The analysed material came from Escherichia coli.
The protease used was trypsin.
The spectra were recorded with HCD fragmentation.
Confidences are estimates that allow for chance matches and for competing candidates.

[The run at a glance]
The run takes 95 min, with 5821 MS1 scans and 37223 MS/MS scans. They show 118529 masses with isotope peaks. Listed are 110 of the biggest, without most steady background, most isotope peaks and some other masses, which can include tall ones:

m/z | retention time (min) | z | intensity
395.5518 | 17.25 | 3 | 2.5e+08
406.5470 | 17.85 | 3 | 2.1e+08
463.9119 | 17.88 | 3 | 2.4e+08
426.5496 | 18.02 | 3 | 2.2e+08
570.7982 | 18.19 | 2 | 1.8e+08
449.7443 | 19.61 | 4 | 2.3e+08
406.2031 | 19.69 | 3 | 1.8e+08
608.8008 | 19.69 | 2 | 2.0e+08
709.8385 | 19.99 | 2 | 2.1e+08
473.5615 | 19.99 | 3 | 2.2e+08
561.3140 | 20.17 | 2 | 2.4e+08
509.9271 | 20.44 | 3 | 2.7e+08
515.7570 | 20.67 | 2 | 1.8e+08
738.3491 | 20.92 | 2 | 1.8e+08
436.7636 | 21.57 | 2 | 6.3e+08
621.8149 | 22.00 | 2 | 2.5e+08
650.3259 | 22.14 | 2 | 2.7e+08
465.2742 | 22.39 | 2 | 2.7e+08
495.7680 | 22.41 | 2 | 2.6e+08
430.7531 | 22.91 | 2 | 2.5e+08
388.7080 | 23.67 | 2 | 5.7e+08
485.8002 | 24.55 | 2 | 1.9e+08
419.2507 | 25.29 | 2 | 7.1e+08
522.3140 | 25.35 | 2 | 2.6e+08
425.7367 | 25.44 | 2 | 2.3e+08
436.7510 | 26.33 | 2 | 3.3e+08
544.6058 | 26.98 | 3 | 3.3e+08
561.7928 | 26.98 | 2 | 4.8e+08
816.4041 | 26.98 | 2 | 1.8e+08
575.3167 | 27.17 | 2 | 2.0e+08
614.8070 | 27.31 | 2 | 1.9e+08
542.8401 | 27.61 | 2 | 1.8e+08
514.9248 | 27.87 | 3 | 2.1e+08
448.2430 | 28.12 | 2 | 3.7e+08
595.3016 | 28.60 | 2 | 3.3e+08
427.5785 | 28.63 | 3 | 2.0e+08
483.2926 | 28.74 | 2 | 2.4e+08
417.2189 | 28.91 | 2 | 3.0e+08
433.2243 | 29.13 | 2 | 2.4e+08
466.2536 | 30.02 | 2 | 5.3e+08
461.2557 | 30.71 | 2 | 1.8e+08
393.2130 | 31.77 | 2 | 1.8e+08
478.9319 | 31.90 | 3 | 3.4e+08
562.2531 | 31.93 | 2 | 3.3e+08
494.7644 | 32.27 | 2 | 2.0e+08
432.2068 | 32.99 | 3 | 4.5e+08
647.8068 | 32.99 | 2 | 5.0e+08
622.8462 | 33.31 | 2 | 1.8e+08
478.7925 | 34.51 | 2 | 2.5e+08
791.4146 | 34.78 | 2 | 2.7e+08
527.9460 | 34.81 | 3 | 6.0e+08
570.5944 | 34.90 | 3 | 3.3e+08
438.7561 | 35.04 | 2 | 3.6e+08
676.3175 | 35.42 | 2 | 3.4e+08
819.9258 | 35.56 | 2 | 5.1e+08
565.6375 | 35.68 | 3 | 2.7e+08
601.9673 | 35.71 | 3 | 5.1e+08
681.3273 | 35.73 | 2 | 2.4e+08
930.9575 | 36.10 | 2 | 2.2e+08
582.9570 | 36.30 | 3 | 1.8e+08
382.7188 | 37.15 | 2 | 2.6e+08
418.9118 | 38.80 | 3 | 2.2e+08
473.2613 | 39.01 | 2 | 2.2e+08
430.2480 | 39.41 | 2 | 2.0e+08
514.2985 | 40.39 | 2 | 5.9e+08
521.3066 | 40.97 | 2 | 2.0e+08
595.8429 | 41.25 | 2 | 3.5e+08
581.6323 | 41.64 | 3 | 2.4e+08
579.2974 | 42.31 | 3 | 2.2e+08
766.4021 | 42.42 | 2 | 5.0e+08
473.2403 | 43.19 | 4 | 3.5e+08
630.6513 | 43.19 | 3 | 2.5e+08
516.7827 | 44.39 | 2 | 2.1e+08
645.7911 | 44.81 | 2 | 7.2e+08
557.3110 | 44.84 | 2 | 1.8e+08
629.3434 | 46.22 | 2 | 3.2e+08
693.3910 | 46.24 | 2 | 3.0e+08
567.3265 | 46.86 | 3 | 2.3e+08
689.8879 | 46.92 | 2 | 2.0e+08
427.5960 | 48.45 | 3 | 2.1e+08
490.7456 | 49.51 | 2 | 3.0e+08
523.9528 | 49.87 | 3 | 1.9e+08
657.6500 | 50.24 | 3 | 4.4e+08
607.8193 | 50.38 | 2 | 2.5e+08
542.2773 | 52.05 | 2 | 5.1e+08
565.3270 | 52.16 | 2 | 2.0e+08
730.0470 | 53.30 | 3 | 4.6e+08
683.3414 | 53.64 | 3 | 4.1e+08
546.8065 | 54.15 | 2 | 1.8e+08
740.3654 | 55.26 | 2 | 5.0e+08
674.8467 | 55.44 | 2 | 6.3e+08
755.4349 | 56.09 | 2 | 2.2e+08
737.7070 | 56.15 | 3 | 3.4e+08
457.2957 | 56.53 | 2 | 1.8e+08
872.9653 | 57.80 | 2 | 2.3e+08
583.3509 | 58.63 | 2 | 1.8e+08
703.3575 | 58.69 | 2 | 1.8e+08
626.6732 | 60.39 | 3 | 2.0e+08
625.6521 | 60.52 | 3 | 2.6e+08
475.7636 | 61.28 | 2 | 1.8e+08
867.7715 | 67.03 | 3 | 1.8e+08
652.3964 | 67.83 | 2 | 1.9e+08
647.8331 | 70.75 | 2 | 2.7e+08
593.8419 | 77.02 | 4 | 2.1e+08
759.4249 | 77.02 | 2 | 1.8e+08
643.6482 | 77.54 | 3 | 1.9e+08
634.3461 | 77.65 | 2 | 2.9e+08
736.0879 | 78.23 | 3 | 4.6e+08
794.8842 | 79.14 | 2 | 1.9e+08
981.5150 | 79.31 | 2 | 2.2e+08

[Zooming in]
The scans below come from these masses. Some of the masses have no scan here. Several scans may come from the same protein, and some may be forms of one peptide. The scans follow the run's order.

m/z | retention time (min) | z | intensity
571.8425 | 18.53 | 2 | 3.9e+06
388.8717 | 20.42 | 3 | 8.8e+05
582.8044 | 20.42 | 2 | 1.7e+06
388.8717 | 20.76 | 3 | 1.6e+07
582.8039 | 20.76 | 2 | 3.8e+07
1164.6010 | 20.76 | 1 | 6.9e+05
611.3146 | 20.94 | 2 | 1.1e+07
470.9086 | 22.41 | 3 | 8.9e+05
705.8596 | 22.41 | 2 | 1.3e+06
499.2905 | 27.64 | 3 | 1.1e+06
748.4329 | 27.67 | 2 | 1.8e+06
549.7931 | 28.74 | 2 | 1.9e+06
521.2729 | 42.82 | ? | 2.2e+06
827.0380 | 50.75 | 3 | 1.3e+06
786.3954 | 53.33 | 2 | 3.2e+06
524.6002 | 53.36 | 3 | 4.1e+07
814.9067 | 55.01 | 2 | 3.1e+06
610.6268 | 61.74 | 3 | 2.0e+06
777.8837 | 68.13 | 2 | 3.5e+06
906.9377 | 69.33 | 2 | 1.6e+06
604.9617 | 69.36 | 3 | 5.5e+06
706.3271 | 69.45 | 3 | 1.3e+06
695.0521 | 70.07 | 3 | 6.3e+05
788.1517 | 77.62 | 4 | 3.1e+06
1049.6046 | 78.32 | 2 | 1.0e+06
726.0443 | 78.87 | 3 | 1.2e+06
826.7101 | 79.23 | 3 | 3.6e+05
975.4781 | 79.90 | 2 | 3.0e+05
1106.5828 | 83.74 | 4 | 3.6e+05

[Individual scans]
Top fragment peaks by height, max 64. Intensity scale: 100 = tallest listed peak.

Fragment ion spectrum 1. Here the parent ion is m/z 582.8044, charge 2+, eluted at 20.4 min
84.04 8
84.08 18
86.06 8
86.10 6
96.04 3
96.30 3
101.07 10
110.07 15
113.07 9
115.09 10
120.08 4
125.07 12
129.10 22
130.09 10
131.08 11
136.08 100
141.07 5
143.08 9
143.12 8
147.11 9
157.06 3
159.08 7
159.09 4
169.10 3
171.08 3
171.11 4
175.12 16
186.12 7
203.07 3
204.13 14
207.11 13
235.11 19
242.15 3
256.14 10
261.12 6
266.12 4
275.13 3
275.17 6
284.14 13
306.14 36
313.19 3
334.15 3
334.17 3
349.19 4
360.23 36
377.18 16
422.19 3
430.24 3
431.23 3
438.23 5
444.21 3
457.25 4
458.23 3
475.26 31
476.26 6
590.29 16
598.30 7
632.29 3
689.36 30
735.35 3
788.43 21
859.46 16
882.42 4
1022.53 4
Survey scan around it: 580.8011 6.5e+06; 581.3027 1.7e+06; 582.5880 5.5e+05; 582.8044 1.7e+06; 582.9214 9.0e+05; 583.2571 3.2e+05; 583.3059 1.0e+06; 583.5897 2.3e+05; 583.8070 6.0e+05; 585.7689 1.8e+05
Peak identities: 84.08 is imm K-17; 115.09 is a2; 125.07 is b2-18; 136.08 is imm Y; 143.08 is b2; 143.12 is int AV-28; 171.11 is int AV; 175.12 is y1; 186.12 is int GK; 207.11 is int AY-28; 235.11 is int AY; 306.14 is b3; 349.19 is a4; 360.23 is y3; 377.18 is b4; 430.24 is y8^2; 457.25 is y4-18; 475.26 is y4; 590.29 is y5; 689.36 is y6; 788.43 is y7; 859.46 is y8; 1022.53 is y9
Suggested sequence: AAYAVVDDGKR (prob. 0.99)
From: NADP-dependent malic enzyme (maeB, P76558)

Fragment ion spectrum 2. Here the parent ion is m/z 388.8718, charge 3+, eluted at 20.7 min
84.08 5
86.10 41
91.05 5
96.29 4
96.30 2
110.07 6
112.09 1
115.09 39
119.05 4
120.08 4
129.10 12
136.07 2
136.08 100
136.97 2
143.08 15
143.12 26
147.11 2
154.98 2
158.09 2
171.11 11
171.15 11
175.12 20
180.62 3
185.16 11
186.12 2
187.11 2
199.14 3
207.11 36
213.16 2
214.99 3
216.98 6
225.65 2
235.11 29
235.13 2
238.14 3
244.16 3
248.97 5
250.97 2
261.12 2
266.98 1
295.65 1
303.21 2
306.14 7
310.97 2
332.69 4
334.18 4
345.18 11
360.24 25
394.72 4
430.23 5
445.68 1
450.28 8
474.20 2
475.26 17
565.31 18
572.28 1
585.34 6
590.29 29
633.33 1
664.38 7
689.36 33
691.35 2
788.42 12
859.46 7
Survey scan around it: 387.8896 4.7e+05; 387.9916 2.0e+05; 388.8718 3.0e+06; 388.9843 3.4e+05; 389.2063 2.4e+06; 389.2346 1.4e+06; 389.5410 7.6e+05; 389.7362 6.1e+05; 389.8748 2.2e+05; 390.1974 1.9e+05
The same neutral mass as scan 1, in a different charge state and at about the same time. Recurring here: scan 1's y1, y3, y4, y5, y6, y7, y8 and y8^2.
Peak identities: 84.08 is imm K-17; 112.09 is imm R-17; 115.09 is a2; 136.08 is imm Y; 143.08 is b2; 143.12 is int AV-28; 158.09 is y1-17; 171.11 is int AV; 171.15 is int VV-28; 175.12 is y1; 180.62 is y3^2; 186.12 is int GK; 199.14 is int VV; 207.11 is int AY-28; 235.11 is int AY; 238.14 is y4^2; 295.65 is y5^2; 303.21 is y2; 306.14 is b3; 334.18 is int YAV; 345.18 is y6^2; 360.24 is y3; 394.72 is y7^2; 430.23 is y8^2; 475.26 is y4; 572.28 is y5-18; 590.29 is y5; 689.36 is y6; 788.42 is y7; 859.46 is y8
Suggested sequence: AAYAVVDDGKR (prob. 0.99)
From: NADP-dependent malic enzyme (maeB, P76558)

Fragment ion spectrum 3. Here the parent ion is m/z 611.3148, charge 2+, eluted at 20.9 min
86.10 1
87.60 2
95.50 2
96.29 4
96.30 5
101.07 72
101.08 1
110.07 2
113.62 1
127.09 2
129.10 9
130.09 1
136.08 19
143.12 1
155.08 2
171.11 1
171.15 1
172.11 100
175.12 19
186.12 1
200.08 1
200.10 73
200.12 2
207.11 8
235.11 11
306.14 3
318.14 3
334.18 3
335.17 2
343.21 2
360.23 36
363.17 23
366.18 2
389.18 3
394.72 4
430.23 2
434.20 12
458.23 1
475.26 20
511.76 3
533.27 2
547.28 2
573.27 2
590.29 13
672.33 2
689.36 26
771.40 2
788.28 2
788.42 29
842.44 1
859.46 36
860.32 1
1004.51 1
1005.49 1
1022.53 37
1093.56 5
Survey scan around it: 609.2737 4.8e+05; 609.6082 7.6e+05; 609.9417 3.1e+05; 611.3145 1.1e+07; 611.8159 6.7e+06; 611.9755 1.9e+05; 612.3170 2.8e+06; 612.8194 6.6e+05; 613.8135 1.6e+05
Relative to scan 1, the neutral mass is about 57.02 Da heavier. The peaks in common include scan 1's y3, y4, y5, y6, y7, y8, y8^2 and y9. Moved by the same mass: scan 1's b2 to 200.10, b3 to 363.17, b4 to 434.20.
Peak identities: 101.07 is a1; 136.08 is imm Y; 143.12 is int AV-28; 171.11 is int AV; 172.11 is a2; 175.12 is y1; 186.12 is int GK; 200.10 is b2; 207.11 is int AY-28; 235.11 is int AY; 306.14 is int AYA; 334.18 is int YAV; 335.17 is a3; 343.21 is y3-17; 360.23 is y3; 363.17 is b3; 394.72 is y7^2; 430.23 is y8^2; 434.20 is b4; 458.23 is y4-17; 475.26 is y4; 511.76 is y9^2; 533.27 is b5; 547.28 is y10^2; 573.27 is y5-17; 590.29 is y5; 672.33 is y6-17; 689.36 is y6; 771.40 is y7-17; 788.42 is y7; 842.44 is y8-17; 859.46 is y8; 1004.51 is y9-18; 1005.49 is y9-17; 1022.53 is y9; 1093.56 is y10
Suggested sequence: (cam)-AAYAVVDDGKR (prob. 0.85); something unlisted (prob. 0.15)
From: NADP-dependent malic enzyme (maeB, P76558)

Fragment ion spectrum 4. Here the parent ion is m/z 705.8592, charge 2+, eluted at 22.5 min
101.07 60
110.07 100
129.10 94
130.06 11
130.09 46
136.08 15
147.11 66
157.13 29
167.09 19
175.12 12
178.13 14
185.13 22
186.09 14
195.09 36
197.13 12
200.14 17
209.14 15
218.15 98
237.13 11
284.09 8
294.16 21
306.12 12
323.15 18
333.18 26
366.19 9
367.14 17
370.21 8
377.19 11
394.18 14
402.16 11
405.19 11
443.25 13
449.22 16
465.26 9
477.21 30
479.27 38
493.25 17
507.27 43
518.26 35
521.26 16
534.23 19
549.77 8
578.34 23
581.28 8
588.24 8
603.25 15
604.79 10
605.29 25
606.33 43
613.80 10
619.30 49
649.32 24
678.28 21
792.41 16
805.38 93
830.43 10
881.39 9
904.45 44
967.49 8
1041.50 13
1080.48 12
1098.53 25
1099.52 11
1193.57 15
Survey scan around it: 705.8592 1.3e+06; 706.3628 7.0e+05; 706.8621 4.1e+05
Peak identities: 101.07 is imm Q; 110.07 is imm H; 129.10 is y1-18; 130.09 is y1-17; 147.11 is y1; 157.13 is a2; 167.09 is int GH-28; 185.13 is b2; 186.09 is int QG; 195.09 is int GH; 200.14 is y2-18; 209.14 is int HV-28; 218.15 is y2; 237.13 is int HV; 294.16 is int GHV; 323.15 is int QGH; 333.18 is y3; 370.21 is b4; 394.18 is int AQGH; 402.16 is int TGQD; 479.27 is a5; 507.27 is b5; 518.26 is y5; 521.26 is y9^2; 549.77 is y10^2; 578.34 is a6; 604.79 is y11-18^2; 605.29 is y11-17^2; 606.33 is b6; 613.80 is y11^2; 619.30 is y6; 649.32 is y12^2; 792.41 is b7; 805.38 is y7; 904.45 is y8; 1098.53 is y10; 1193.57 is b11
Suggested sequence: IAQGHVWTGQDAK (prob. 0.99)
From: Protease 4 (sppA, P08395)

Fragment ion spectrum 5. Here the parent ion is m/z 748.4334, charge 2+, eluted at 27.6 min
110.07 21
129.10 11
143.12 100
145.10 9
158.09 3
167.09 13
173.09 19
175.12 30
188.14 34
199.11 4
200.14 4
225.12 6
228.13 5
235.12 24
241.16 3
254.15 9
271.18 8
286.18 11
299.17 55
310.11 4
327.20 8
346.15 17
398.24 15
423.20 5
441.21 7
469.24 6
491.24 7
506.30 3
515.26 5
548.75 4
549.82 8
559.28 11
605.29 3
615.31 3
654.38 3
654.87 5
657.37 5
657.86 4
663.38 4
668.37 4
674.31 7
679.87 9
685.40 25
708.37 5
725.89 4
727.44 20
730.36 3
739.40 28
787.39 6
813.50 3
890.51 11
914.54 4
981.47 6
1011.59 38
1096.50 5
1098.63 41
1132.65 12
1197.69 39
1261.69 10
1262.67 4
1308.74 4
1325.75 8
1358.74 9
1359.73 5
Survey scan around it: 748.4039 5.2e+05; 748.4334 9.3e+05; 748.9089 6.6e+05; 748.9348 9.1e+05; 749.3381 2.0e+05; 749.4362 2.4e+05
Peak identities: 143.12 is a1; 145.10 is int AT-28; 158.09 is y1-17; 173.09 is int AT; 175.12 is y1; 199.11 is int PT; 200.14 is int QV-28; 228.13 is int QV; 271.18 is a2; 286.18 is int LAT; 299.17 is b2; 327.20 is int PTK; 398.24 is b3; 506.30 is y9^2; 549.82 is y10^2; 654.38 is y12-18^2; 654.87 is y12-17^2; 663.38 is y12^2; 668.37 is y6-17; 685.40 is y6; 813.50 is y7; 890.51 is b8-18; 914.54 is y8; 1011.59 is y9; 1098.63 is y10; 1197.69 is y11; 1325.75 is y12
Suggested sequence: (cam)-IQVSPTKPLATQR (prob. 0.85); something unlisted (prob. 0.15)
From: NADP-dependent malic enzyme (maeB, P76558)

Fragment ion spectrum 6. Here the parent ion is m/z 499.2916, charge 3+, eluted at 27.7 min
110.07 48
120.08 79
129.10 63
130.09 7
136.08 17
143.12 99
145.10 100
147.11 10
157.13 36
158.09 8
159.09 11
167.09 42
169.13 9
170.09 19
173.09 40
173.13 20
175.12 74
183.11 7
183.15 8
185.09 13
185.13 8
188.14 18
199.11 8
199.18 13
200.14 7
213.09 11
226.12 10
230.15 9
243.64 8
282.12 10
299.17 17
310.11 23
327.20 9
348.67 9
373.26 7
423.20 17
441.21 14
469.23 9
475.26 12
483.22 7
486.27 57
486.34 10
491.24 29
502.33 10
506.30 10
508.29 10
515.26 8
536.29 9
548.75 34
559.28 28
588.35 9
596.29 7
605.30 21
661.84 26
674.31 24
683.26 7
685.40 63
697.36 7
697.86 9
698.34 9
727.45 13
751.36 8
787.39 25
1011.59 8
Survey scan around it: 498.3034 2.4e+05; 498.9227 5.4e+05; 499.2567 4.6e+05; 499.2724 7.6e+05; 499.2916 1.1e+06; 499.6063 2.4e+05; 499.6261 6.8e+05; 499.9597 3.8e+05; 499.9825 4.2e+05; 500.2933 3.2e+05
The same neutral mass as scan 5, in a different charge state and at about the same time. Shared peaks include scan 5's b2, y1, y6, y9 and y9^2.
Peak identities: 143.12 is a1; 158.09 is y1-17; 175.12 is y1; 299.17 is b2; 327.20 is int PTK; 475.26 is y4; 506.30 is y9^2; 588.35 is y5; 685.40 is y6; 1011.59 is y9
Suggested sequence: (cam)-IQVSPTKPLATQR (prob. 0.75); something unlisted (prob. 0.25)
From: NADP-dependent malic enzyme (maeB, P76558), if the peptide is right

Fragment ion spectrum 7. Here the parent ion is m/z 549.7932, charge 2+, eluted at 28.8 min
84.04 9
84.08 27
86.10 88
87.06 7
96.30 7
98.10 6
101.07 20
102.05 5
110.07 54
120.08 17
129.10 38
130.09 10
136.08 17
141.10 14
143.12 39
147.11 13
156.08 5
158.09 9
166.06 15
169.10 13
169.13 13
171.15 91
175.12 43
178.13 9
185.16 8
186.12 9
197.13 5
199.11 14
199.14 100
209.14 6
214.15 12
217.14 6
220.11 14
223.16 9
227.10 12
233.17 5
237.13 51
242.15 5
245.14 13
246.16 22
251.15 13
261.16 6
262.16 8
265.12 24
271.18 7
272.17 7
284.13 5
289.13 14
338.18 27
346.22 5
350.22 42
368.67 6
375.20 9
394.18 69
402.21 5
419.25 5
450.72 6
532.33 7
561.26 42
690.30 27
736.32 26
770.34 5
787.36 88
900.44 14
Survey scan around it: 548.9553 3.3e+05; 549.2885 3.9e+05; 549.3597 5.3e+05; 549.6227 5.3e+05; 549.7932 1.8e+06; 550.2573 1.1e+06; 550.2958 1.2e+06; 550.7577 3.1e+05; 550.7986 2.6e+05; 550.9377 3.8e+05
Peak identities: 84.04 is imm E-18; 86.10 is imm L/I; 102.05 is imm E; 158.09 is y1-17; 171.15 is a2; 175.12 is y1; 199.11 is int PE-28; 199.14 is b2; 227.10 is int PE; 246.16 is y2; 284.13 is int PEG; 375.20 is y3; 394.18 is y7^2; 450.72 is y8^2; 561.26 is y5; 690.30 is y6; 787.36 is y7; 900.44 is y8
Suggested sequence: VVLPEGEEAR (prob. 0.99)
From: NADP-dependent malic enzyme (maeB, P76558)

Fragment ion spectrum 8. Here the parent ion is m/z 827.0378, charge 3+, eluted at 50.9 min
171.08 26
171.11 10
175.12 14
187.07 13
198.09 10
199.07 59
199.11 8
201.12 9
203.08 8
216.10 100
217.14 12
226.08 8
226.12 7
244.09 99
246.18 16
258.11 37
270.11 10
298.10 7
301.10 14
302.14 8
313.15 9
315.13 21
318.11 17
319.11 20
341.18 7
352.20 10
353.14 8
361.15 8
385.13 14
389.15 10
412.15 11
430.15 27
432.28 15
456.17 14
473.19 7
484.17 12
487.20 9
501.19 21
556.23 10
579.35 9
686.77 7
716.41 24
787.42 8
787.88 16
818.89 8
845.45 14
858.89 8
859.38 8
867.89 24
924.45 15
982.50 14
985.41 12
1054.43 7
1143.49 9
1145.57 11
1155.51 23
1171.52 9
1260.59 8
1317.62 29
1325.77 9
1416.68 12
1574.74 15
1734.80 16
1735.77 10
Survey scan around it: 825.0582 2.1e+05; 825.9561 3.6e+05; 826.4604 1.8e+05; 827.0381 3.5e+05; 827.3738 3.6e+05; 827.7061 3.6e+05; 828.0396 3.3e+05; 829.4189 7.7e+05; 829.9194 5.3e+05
Peak identities: 187.07 is int AD; 201.12 is int TV; 203.08 is int AM; 216.10 is a2; 226.08 is b2-18; 244.09 is b2; 246.18 is y2; 258.11 is int ADA; 301.10 is int C(cam)GT-18; 315.13 is b3; 318.11 is int DAM; 319.11 is int C(cam)GT; 389.15 is int ADAM; 412.15 is b4-18; 430.15 is b4; 432.28 is y4; 473.19 is a5; 501.19 is b5; 579.35 is y5; 716.41 is y6; 787.88 is y14^2; 845.45 is y7; 858.89 is y15-18^2; 859.38 is y15-17^2; 867.89 is y15^2; 924.45 is y16^2; 982.50 is y8; 1145.57 is y9; 1260.59 is y10; 1317.62 is y11; 1416.68 is y12; 1574.74 is y14; 1734.80 is y15
Suggested sequence: (cam)-GEADAMIC(cam)GTVGDYHEHFSVVK (prob. 0.65); something unlisted (prob. 0.35)
From: NADP-dependent malic enzyme (maeB, P76558), if the peptide is right

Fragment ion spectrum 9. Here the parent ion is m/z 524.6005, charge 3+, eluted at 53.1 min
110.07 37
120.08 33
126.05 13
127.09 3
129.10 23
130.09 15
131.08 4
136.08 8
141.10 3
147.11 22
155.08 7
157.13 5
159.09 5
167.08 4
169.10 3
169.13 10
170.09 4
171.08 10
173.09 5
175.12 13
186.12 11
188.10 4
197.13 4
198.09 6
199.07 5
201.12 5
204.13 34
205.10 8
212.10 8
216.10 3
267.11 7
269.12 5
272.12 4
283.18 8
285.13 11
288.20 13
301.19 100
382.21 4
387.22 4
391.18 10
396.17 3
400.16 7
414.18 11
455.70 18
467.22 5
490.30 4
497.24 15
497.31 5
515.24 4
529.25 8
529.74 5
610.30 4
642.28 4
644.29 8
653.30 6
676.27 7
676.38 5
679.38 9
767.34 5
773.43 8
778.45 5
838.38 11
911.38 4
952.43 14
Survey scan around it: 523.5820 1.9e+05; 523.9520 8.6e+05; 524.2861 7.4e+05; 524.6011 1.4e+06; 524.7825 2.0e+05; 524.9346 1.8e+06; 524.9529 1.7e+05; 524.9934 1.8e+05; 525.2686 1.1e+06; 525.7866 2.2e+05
Peak identities: 110.07 is imm H; 120.08 is imm F; 127.09 is int PG-28; 129.10 is y1-18; 130.09 is y1-17; 147.11 is y1; 155.08 is int PG; 169.13 is int PV-28; 186.12 is y2-18; 188.10 is a2; 197.13 is int PV; 198.09 is b2-18; 199.07 is b2-17; 204.13 is y2; 216.10 is b2; 267.11 is int HE; 269.12 is b3-18; 283.18 is y3-18; 285.13 is int FH; 301.19 is y3; 382.21 is b4-18; 387.22 is y7^2; 391.18 is b7-18^2; 396.17 is int FHE-18; 400.16 is int DFH; 414.18 is int FHE; 455.70 is b8-18^2; 497.24 is b5-18; 497.31 is y5; 515.24 is b5; 529.25 is b9-18^2; 529.74 is b9-17^2; 644.29 is b6-18; 773.43 is y7; 911.38 is b8-17
Suggested sequence: QSALDFHEFPVPGK (prob. 0.99)
From: NADP-dependent malic enzyme (maeB, P76558)

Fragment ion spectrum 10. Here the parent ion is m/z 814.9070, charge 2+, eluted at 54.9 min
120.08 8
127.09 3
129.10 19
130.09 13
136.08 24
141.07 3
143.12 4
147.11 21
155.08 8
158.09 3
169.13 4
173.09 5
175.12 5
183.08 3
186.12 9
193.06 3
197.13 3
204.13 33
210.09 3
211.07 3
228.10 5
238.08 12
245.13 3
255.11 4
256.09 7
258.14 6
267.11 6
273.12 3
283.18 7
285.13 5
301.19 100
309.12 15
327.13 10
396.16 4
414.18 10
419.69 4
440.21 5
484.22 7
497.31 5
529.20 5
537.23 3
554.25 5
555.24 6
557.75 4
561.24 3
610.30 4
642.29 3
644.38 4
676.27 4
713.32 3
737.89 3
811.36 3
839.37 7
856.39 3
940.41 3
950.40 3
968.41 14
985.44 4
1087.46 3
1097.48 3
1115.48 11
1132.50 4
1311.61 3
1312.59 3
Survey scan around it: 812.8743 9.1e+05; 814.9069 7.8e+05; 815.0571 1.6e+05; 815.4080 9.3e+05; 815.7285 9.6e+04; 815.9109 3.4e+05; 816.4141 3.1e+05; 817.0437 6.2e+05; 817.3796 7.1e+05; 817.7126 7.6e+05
Peak identities: 120.08 is imm F; 127.09 is int PG-28; 129.10 is y1-18; 130.09 is y1-17; 147.11 is y1; 155.08 is int PG; 158.09 is a1; 169.13 is int PV-28; 186.12 is y2-18; 197.13 is int PV; 204.13 is y2; 245.13 is a2; 255.11 is b2-18; 256.09 is b2-17; 267.11 is int HE; 273.12 is b2; 283.18 is y3-18; 285.13 is int FH; 301.19 is y3; 327.13 is b3-17; 396.16 is int FHE-18; 414.18 is int FHE; 419.69 is b7-18^2; 440.21 is b4-17; 484.22 is b8-18^2; 497.31 is y5; 529.20 is int DFHE; 554.25 is b5-18; 555.24 is b5-17; 557.75 is b9-18^2; 561.24 is int FHEF; 644.38 is y6; 839.37 is b7-17; 856.39 is b7; 968.41 is b8-17; 985.44 is b8; 1115.48 is b9-17; 1132.50 is b9; 1311.61 is b11-17
Suggested sequence: (cam)-QSALDFHEFPVPGK (prob. 0.50); something unlisted (prob. 0.50)
From: NADP-dependent malic enzyme (maeB, P76558), if the peptide is right

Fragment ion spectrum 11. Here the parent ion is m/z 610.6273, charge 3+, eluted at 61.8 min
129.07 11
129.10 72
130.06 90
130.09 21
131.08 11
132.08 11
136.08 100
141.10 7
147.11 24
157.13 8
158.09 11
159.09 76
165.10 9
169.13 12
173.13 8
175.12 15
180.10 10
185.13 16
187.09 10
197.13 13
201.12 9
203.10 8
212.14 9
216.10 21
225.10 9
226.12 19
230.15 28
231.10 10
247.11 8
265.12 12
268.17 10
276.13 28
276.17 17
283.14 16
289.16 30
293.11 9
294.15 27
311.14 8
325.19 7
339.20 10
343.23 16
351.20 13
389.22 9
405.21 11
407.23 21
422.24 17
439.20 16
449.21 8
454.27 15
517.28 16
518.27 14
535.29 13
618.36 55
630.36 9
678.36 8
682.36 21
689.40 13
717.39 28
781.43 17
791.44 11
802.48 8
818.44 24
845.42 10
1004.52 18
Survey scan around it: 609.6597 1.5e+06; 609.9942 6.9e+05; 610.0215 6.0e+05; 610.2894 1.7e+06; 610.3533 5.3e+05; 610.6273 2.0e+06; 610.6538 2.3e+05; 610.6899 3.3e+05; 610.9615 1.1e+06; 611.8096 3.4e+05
Peak identities: 129.10 is y1-18; 130.09 is y1-17; 136.08 is imm Y; 147.11 is y1; 159.09 is imm W; 230.15 is y2-64; 276.13 is y2-18; 276.17 is b2; 294.15 is y2; 343.23 is y3-64; 389.22 is y3-18; 405.21 is b3; 407.23 is y3; 439.20 is int YFQ; 518.27 is y4-17; 535.29 is y4; 618.36 is y5-64; 682.36 is y5; 781.43 is y6-64; 845.42 is y6
Suggested sequence: FKEYWTEYFQIM(ox)K at M+1 (prob. 0.99)
From: NADP-dependent malic enzyme (maeB, P76558)

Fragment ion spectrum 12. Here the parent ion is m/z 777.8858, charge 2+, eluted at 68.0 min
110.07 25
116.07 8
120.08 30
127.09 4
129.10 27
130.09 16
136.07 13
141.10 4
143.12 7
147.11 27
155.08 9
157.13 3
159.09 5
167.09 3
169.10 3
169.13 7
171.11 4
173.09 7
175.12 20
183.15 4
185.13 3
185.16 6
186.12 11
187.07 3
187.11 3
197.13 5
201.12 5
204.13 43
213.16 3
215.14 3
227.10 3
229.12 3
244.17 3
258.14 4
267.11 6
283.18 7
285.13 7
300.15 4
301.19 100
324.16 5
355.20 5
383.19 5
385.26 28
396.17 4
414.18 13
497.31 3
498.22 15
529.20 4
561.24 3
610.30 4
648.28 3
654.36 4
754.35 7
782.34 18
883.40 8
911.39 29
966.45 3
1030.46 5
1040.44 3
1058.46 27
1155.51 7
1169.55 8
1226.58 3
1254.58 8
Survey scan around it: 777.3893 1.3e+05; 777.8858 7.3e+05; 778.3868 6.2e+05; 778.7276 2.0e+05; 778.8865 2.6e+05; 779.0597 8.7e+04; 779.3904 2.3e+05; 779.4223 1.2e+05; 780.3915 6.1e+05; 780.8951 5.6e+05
Relative to scan 9, this peptide measures about 17.02 Da lighter. Recurring here: scan 9's y1, y2, y3 and y5. Shifted by that mass: that scan's b5 to 498.22.
Peak identities: 110.07 is imm H; 120.08 is imm F; 127.09 is int PG-28; 129.10 is y1-18; 130.09 is y1-17; 147.11 is y1; 155.08 is int PG; 157.13 is int AL-28; 169.13 is int PV-28; 185.13 is int AL; 186.12 is y2-18; 187.11 is y2-17; 197.13 is int PV; 201.12 is int LD-28; 204.13 is y2; 229.12 is int LD; 267.11 is int HE; 283.18 is y3-18; 285.13 is int FH; 300.15 is int ALD; 301.19 is y3; 355.20 is a4; 383.19 is b4; 396.17 is int FHE-18; 414.18 is int FHE; 497.31 is y5; 498.22 is b5; 529.20 is int DFHE; 561.24 is int FHEF; 754.35 is a7; 782.34 is b7; 883.40 is a8; 911.39 is b8; 1030.46 is a9; 1040.44 is b9-18; 1058.46 is b9; 1155.51 is b10; 1226.58 is a11; 1254.58 is b11
Suggested sequence: (pyro)-QSALDFHEFPVPGK (prob. 0.99)
From: NADP-dependent malic enzyme (maeB, P76558)

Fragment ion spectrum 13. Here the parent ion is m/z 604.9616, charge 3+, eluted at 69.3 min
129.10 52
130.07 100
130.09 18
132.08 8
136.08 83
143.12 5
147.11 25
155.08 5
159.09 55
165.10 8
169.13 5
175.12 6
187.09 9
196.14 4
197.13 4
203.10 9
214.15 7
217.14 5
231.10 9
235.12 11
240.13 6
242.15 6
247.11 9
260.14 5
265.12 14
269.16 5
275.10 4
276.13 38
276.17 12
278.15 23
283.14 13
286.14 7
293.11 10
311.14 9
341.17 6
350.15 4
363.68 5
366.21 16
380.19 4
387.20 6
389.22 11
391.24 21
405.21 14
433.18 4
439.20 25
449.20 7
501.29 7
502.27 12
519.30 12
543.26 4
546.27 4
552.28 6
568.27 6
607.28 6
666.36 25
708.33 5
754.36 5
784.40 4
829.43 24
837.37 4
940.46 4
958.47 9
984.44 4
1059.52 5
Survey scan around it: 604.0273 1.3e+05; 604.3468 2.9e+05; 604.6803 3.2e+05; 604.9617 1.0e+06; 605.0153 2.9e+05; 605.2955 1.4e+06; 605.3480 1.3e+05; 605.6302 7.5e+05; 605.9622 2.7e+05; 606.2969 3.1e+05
Peak identities: 129.10 is y1-18; 130.09 is y1-17; 136.08 is imm Y; 147.11 is y1; 159.09 is imm W; 203.10 is int TE-28; 214.15 is int QI-28; 231.10 is int TE; 242.15 is int QI; 260.14 is y2-18; 265.12 is int EY-28; 275.10 is int EY-18; 276.13 is int FQ; 276.17 is b2; 278.15 is y2; 283.14 is int YF-28; 293.11 is int EY; 311.14 is int YF; 350.15 is int YW; 387.20 is b3-18; 389.22 is int FQI; 391.24 is y3; 405.21 is b3; 439.20 is int YFQ; 501.29 is y4-18; 502.27 is y4-17; 519.30 is y4; 552.28 is int YFQI; 568.27 is b4; 607.28 is int KEYW; 666.36 is y5; 754.36 is b5; 829.43 is y6; 940.46 is y7-18; 958.47 is y7; 984.44 is b7; 1059.52 is y8
Suggested sequence: FKEYWTEYFQIMK (prob. 0.99)
From: NADP-dependent malic enzyme (maeB, P76558)

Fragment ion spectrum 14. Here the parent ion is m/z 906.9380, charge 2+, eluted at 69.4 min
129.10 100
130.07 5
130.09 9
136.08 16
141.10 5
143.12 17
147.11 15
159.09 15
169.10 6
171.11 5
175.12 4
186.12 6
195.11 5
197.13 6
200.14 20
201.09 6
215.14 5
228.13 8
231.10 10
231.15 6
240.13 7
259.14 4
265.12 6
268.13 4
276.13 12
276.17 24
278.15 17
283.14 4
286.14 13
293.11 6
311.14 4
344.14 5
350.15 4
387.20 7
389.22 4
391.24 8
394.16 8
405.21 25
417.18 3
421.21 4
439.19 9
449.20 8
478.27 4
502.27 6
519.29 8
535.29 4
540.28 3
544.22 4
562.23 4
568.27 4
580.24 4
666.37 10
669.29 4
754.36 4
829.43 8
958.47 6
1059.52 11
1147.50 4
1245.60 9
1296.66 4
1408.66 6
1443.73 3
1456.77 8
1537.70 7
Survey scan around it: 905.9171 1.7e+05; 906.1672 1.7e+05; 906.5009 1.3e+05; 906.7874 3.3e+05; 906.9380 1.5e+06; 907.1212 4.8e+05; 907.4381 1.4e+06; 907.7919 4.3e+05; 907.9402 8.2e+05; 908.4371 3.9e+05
The same neutral mass as scan 13, in a different charge state and at about the same time. Recurring here: scan 13's y1, y2, y3, y4, y5, y6, y7 and y8.
Peak identities: 129.10 is y1-18; 130.09 is y1-17; 136.08 is imm Y; 147.11 is y1; 159.09 is imm W; 259.14 is b2-17; 276.17 is b2; 278.15 is y2; 387.20 is b3-18; 389.22 is int FQI; 391.24 is y3; 394.16 is int TEY; 405.21 is b3; 417.18 is int WTE; 421.21 is int KEY; 439.19 is int YFQ; 502.27 is y4-17; 519.29 is y4; 540.28 is a4; 568.27 is b4; 580.24 is int EYWT; 666.37 is y5; 754.36 is b5; 829.43 is y6; 958.47 is y7; 1059.52 is y8; 1147.50 is b8; 1245.60 is y9; 1408.66 is y10; 1537.70 is y11
Suggested sequence: FKEYWTEYFQIMK (prob. 0.99)
From: NADP-dependent malic enzyme (maeB, P76558)

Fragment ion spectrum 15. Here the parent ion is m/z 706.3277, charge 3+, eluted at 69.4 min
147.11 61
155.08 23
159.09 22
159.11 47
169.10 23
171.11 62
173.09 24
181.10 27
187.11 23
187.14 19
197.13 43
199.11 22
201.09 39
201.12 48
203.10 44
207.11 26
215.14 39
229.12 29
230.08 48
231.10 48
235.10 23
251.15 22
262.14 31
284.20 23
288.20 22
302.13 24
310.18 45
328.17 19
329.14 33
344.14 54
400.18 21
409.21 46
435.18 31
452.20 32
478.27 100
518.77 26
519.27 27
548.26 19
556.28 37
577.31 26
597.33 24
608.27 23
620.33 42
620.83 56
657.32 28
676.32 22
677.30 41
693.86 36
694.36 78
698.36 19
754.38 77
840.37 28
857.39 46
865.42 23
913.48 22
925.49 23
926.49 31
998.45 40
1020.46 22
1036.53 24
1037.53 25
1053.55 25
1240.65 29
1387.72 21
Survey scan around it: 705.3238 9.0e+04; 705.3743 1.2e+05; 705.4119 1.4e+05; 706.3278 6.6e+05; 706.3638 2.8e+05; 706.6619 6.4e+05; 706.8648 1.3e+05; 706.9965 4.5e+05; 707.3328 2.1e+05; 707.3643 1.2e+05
Peak identities: 147.11 is y1; 159.09 is imm W; 262.14 is y2; 344.14 is int VDE; 409.21 is y3; 435.18 is b3-17; 452.20 is b3; 548.26 is b4-17; 556.28 is y4; 608.27 is int PTFFD; 657.32 is y5; 676.32 is b5-18; 677.30 is b5-17; 754.38 is y6; 840.37 is b6-17; 857.39 is b6; 865.42 is y7-18; 998.45 is y8; 1020.46 is b7
Suggested sequence: QWHLEYYVDEPTFFDK (prob. 0.99)
From: Protease 4 (sppA, P08395)

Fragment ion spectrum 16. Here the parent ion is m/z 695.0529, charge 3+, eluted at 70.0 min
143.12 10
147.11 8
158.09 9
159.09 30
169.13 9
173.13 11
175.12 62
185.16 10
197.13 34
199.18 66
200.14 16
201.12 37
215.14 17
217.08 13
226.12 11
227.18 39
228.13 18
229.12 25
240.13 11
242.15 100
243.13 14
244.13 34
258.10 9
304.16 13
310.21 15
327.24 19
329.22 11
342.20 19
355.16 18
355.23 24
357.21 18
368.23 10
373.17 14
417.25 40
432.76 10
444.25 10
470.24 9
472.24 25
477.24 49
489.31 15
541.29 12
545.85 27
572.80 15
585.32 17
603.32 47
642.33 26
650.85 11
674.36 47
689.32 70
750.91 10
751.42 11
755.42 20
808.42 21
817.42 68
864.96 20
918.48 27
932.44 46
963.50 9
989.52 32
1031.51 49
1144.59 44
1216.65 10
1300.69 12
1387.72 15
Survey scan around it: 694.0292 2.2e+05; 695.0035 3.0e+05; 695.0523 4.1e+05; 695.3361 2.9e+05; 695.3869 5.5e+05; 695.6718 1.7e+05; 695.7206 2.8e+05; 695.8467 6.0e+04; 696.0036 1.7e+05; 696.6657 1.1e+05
Peak identities: 158.09 is y1-17; 173.13 is int IS-28; 175.12 is y1; 199.18 is int LL-28; 201.12 is int IS; 227.18 is int LL; 229.12 is int LD; 242.15 is b3; 244.13 is int DK; 327.24 is a4; 342.20 is int LLD; 355.23 is b4; 357.21 is int ISGV; 373.17 is int DISG; 477.24 is y4; 572.80 is y10^2; 642.33 is y12-17^2; 650.85 is y12^2; 689.32 is y6; 750.91 is y14^2; 808.42 is y15^2; 817.42 is y7; 864.96 is y16^2; 932.44 is y8; 1031.51 is y9; 1144.59 is y10; 1300.69 is y12; 1387.72 is y13
Suggested sequence: GALLLDISGVIVDKPDSSQR (prob. 0.99)
From: Protease 4 (sppA, P08395)
Probable co-eluting peptide: SGMSEFDINIAYLTATGHR/3 at m/z 695.00, with 470.24 is y4; 541.29 is y5; 755.42 is y7; 918.48 is y8; 989.52 is y9; 1216.65 is y11

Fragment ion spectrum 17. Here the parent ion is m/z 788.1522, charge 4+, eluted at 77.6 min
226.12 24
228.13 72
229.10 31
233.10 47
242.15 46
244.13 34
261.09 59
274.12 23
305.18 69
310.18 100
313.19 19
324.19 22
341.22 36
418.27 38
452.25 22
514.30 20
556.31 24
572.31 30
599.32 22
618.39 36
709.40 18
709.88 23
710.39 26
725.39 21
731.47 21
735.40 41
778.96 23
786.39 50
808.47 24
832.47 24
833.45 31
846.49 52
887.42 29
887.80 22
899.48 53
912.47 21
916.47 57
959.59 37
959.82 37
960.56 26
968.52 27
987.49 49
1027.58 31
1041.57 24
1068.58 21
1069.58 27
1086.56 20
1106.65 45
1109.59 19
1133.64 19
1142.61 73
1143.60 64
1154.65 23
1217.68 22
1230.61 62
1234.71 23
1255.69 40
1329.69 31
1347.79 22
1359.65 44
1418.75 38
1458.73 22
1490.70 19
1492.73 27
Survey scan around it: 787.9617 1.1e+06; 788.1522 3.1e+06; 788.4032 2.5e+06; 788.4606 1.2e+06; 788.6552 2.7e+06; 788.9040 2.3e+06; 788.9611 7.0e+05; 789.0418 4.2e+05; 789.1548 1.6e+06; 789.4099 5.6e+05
Peak identities: 226.12 is int SGV-18; 228.13 is int GVA; 244.13 is int SGV; 274.12 is b3; 310.18 is y2; 514.30 is y8^2; 556.31 is y4; 709.88 is y11^2; 710.39 is y11^2+i; 786.39 is y6; 899.48 is y7; 916.47 is y24^3; 1027.58 is y8; 1142.61 is y9; 1255.69 is y10; 1418.75 is y11
Suggested sequence: AAMESGVATRPIADFDVYIDKLTEFVYK (prob. 0.90)
From: NADP-dependent malic enzyme (maeB, P76558)

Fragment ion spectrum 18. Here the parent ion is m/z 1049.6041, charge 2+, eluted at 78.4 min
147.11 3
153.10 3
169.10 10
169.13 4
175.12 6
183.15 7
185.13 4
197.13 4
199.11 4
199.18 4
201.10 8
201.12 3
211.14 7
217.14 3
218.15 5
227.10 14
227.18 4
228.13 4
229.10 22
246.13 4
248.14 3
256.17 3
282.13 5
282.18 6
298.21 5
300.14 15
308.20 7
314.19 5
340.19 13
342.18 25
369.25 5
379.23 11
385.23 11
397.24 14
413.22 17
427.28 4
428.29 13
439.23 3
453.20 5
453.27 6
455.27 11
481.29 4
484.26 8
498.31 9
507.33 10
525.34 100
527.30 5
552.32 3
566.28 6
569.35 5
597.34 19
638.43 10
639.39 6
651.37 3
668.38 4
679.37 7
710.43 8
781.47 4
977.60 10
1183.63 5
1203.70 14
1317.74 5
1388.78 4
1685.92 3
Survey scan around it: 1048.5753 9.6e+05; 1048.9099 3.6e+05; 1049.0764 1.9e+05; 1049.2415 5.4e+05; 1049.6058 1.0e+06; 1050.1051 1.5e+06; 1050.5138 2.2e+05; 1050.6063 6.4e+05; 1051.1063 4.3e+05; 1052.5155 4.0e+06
Peak identities: 147.11 is y1; 169.10 is b2; 183.15 is int LP-28; 185.13 is int LA; 199.11 is int PE-28; 199.18 is int IL-28; 201.10 is int PM-28; 201.12 is y2-17; 211.14 is int LP; 218.15 is y2; 227.10 is int PE; 227.18 is int IL; 229.10 is int PM; 256.17 is int ALA; 282.13 is b3-18; 282.18 is int PLA; 298.21 is int ILA; 300.14 is b3; 308.20 is int LPP; 340.19 is int PEI; 342.18 is int PMI; 369.25 is int LALA; 379.23 is int PPLA; 385.23 is a4; 413.22 is b4; 428.29 is y4; 453.20 is int PEPE; 453.27 is int PEIL; 455.27 is int PMIL; 525.34 is y5; 566.28 is int PEPEI; 569.35 is a6; 597.34 is b6; 638.43 is y6; 639.39 is int PMILAL; 679.37 is int PEPEIL; 710.43 is b7; 781.47 is b8; 977.60 is y9; 1203.70 is y11; 1317.74 is y12; 1388.78 is y13
Suggested sequence: APMILALANPEPEILPPLAK (prob. 0.98)
From: NADP-dependent malic enzyme (maeB, P76558)

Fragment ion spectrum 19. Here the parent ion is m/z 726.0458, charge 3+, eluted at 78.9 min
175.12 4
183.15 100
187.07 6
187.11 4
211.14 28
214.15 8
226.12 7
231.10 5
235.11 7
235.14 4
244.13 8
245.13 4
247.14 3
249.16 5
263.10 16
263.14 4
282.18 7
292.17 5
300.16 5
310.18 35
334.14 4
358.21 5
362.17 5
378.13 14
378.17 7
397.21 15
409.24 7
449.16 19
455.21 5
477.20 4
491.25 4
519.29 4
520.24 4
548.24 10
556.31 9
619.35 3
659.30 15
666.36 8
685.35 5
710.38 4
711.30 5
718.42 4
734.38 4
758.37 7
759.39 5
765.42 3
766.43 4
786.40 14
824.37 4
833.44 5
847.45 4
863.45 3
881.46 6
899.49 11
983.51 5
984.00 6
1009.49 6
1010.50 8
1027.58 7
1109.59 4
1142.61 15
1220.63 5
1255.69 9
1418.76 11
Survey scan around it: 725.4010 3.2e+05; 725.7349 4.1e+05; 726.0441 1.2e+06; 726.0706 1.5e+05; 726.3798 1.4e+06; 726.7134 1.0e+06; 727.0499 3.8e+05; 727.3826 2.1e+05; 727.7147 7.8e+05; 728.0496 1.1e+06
Compared with scan 17, this peptide measures about 973.46 Da lighter. The peaks in common include that scan's y2, y4, y6, y7, y8, y9, y10 and y11.
Peak identities: 183.15 is a2; 187.07 is int AD; 211.14 is b2; 231.10 is int TE; 235.11 is int DF-28; 235.14 is int VY-28; 244.13 is int DK; 247.14 is int FV; 263.10 is int DF; 263.14 is int VY; 282.18 is b3; 292.17 is y2-18; 300.16 is int IAD; 310.18 is y2; 334.14 is int ADF; 362.17 is int FDV; 378.13 is int DFD; 378.17 is int DVY; 397.21 is b4; 409.24 is y3; 449.16 is int ADFD; 477.20 is int DFDV; 491.25 is int DVYI; 556.31 is y4; 619.35 is y10-18^2; 659.30 is b6; 685.35 is y5; 758.37 is b7; 786.40 is y6; 899.49 is y7; 1027.58 is y8; 1142.61 is y9; 1255.69 is y10; 1418.76 is y11
Suggested sequence: PIADFDVYIDKLTEFVYK (prob. 0.99)
From: NADP-dependent malic enzyme (maeB, P76558)

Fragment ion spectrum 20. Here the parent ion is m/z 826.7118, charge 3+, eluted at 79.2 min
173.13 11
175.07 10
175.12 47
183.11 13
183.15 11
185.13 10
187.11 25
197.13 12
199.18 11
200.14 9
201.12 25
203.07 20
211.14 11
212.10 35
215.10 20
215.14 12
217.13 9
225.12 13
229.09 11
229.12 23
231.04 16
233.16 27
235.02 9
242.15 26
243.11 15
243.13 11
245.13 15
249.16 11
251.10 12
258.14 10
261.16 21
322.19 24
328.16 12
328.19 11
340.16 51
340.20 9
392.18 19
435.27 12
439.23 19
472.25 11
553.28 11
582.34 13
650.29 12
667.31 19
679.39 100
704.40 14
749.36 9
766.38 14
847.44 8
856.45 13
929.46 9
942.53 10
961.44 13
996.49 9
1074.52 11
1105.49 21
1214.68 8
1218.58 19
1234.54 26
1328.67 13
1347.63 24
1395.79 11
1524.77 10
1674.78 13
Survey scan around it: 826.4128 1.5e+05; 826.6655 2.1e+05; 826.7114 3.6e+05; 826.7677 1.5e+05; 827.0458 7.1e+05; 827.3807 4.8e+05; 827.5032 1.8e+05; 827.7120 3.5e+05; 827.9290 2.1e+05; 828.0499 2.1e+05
Peak identities: 175.07 is a2; 175.12 is y1; 203.07 is b2; 322.19 is y2; 328.16 is int VNN; 340.16 is int PNQ; 340.20 is y5^2; 435.27 is y3; 439.23 is int PNQV; 582.34 is y4; 667.31 is int PNQVNN; 679.39 is y5; 1234.54 is y7; 1347.63 is y8; 1674.78 is y11
Suggested sequence: SDYPNQVNNVLC(gsh)FPFIFR (prob. 0.85); something unlisted (prob. 0.15)
From: NADP-dependent malic enzyme (maeB, P76558)

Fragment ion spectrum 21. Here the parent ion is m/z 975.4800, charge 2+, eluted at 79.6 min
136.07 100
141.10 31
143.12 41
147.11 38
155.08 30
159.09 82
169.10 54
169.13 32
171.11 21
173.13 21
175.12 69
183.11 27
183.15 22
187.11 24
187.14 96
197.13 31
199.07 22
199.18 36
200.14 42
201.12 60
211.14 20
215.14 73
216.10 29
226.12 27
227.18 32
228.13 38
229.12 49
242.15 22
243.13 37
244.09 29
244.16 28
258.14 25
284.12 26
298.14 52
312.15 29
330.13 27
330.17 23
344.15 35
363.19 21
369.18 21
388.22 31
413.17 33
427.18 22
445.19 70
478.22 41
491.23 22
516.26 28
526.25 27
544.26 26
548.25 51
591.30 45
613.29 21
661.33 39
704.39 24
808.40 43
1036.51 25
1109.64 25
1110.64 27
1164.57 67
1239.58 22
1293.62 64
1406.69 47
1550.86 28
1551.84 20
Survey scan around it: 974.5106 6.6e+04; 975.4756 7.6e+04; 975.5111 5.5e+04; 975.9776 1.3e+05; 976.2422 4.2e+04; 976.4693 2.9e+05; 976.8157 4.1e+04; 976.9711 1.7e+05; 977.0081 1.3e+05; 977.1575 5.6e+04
Peak identities: 147.11 is y1; 187.14 is a2; 197.13 is b2-18; 215.14 is b2; 244.09 is int GAD; 244.16 is y2; 312.15 is b3-18; 330.13 is int DDV; 330.17 is b3; 344.15 is int LDD; 388.22 is y4; 427.18 is b4-18; 445.19 is b4; 491.23 is y5; 516.26 is a5; 526.25 is b5-18; 544.26 is b5; 548.25 is y6; 661.33 is y7; 808.40 is y8; 1036.51 is y10; 1164.57 is y12; 1293.62 is y13; 1406.69 is y14
Suggested sequence: TLDDVIEGADIFLGCSGPK (prob. 0.99)
From: NADP-dependent malic enzyme (maeB, P76558)

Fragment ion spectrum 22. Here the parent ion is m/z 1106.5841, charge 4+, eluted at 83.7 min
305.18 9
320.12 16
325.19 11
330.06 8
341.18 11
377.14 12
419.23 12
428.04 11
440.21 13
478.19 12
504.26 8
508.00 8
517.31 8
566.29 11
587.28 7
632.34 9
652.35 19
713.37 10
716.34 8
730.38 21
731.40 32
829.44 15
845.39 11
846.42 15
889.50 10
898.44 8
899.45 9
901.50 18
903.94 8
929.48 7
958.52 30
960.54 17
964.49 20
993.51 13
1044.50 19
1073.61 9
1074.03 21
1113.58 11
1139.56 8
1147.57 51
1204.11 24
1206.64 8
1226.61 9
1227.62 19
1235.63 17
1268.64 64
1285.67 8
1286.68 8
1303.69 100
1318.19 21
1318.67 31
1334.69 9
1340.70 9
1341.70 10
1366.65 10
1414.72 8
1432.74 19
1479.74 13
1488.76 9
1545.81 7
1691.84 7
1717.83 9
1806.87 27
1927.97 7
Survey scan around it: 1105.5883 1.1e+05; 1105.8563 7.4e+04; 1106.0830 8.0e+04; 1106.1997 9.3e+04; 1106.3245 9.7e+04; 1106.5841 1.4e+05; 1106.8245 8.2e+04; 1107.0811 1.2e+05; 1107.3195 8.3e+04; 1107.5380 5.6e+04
Peak identities: 341.18 is int PDK; 504.26 is y4; 517.31 is b5; 632.34 is b6; 652.35 is y12^2; 713.37 is y6-18; 716.34 is b19^3; 730.38 is int PDKFIE; 731.40 is b7; 846.42 is b15^2; 901.50 is y8; 903.94 is b16^2; 958.52 is y9; 993.51 is b9; 1074.03 is b19^2; 1147.57 is b20^2; 1204.11 is b21^2; 1206.64 is y11; 1235.63 is b11; 1268.64 is b22^2; 1285.67 is y12-18; 1286.68 is y12-17; 1303.69 is y12; 1318.19 is b23^2; 1334.69 is b12; 1414.72 is y13-18; 1432.74 is y13; 1545.81 is y14; 1691.84 is b15; 1806.87 is b16
Suggested sequence: KFAGIDVFDIEVDELDPDKFIEVVAALEPTFGGINLEDIK at M+2 (prob. 0.90)
From: NADP-dependent malic enzyme (maeB, P76558)

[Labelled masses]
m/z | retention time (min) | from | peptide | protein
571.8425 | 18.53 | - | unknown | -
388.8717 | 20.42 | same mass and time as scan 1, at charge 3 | AAYAVVDDGKR | maeB
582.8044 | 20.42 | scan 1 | AAYAVVDDGKR | maeB
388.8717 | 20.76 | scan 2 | AAYAVVDDGKR | maeB
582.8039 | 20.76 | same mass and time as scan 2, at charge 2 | AAYAVVDDGKR | maeB
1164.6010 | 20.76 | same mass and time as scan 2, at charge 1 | AAYAVVDDGKR | maeB
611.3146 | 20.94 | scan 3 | (cam)-AAYAVVDDGKR | maeB
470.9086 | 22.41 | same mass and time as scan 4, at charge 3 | IAQGHVWTGQDAK | sppA
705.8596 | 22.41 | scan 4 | IAQGHVWTGQDAK | sppA
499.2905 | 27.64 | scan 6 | (cam)-IQVSPTKPLATQR (uncertain) | maeB, if the peptide is right
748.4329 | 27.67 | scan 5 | (cam)-IQVSPTKPLATQR | maeB
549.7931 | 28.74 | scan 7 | VVLPEGEEAR | maeB
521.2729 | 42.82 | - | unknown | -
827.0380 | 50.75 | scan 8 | (cam)-GEADAMIC(cam)GTVGDYHEHFSVVK (uncertain) | maeB, if the peptide is right
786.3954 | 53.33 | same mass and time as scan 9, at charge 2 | QSALDFHEFPVPGK | maeB
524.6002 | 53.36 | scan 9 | QSALDFHEFPVPGK | maeB
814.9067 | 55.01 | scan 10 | (cam)-QSALDFHEFPVPGK (only a guess) | maeB, if the peptide is right
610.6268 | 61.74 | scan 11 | FKEYWTEYFQIM(ox)K at M+1 | maeB
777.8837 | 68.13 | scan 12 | (pyro)-QSALDFHEFPVPGK | maeB
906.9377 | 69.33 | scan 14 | FKEYWTEYFQIMK | maeB
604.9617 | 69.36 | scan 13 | FKEYWTEYFQIMK | maeB
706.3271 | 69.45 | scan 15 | QWHLEYYVDEPTFFDK | sppA
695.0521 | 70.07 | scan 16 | GALLLDISGVIVDKPDSSQR | sppA
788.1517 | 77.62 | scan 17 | AAMESGVATRPIADFDVYIDKLTEFVYK | maeB
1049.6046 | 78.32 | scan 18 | APMILALANPEPEILPPLAK | maeB
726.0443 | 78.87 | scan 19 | PIADFDVYIDKLTEFVYK | maeB
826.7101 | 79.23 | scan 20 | SDYPNQVNNVLC(gsh)FPFIFR | maeB
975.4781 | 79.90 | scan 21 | TLDDVIEGADIFLGCSGPK | maeB
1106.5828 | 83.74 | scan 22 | KFAGIDVFDIEVDELDPDKFIEVVAALEPTFGGINLEDIK at M+2 | maeB

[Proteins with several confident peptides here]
- Scans 1, 2, 3, 5, 7, 9, 11, 12, 13, 14, 17, 18, 19, 20, 21 and 22: 11 peptides of NADP-dependent malic enzyme (maeB, P76558). These scans cover residues 7-33, 100-139, 238-267, 280-299, 312-329, 399-426, 445-454 and 507-519 of its 759 residues. Scans 6, 8 and 10 may belong here too.
- Scans 4, 15 and 16: 3 peptides of Protease 4 (sppA, P08395). These scans cover residues 57-76, 506-518 and 544-559 of its 618 residues.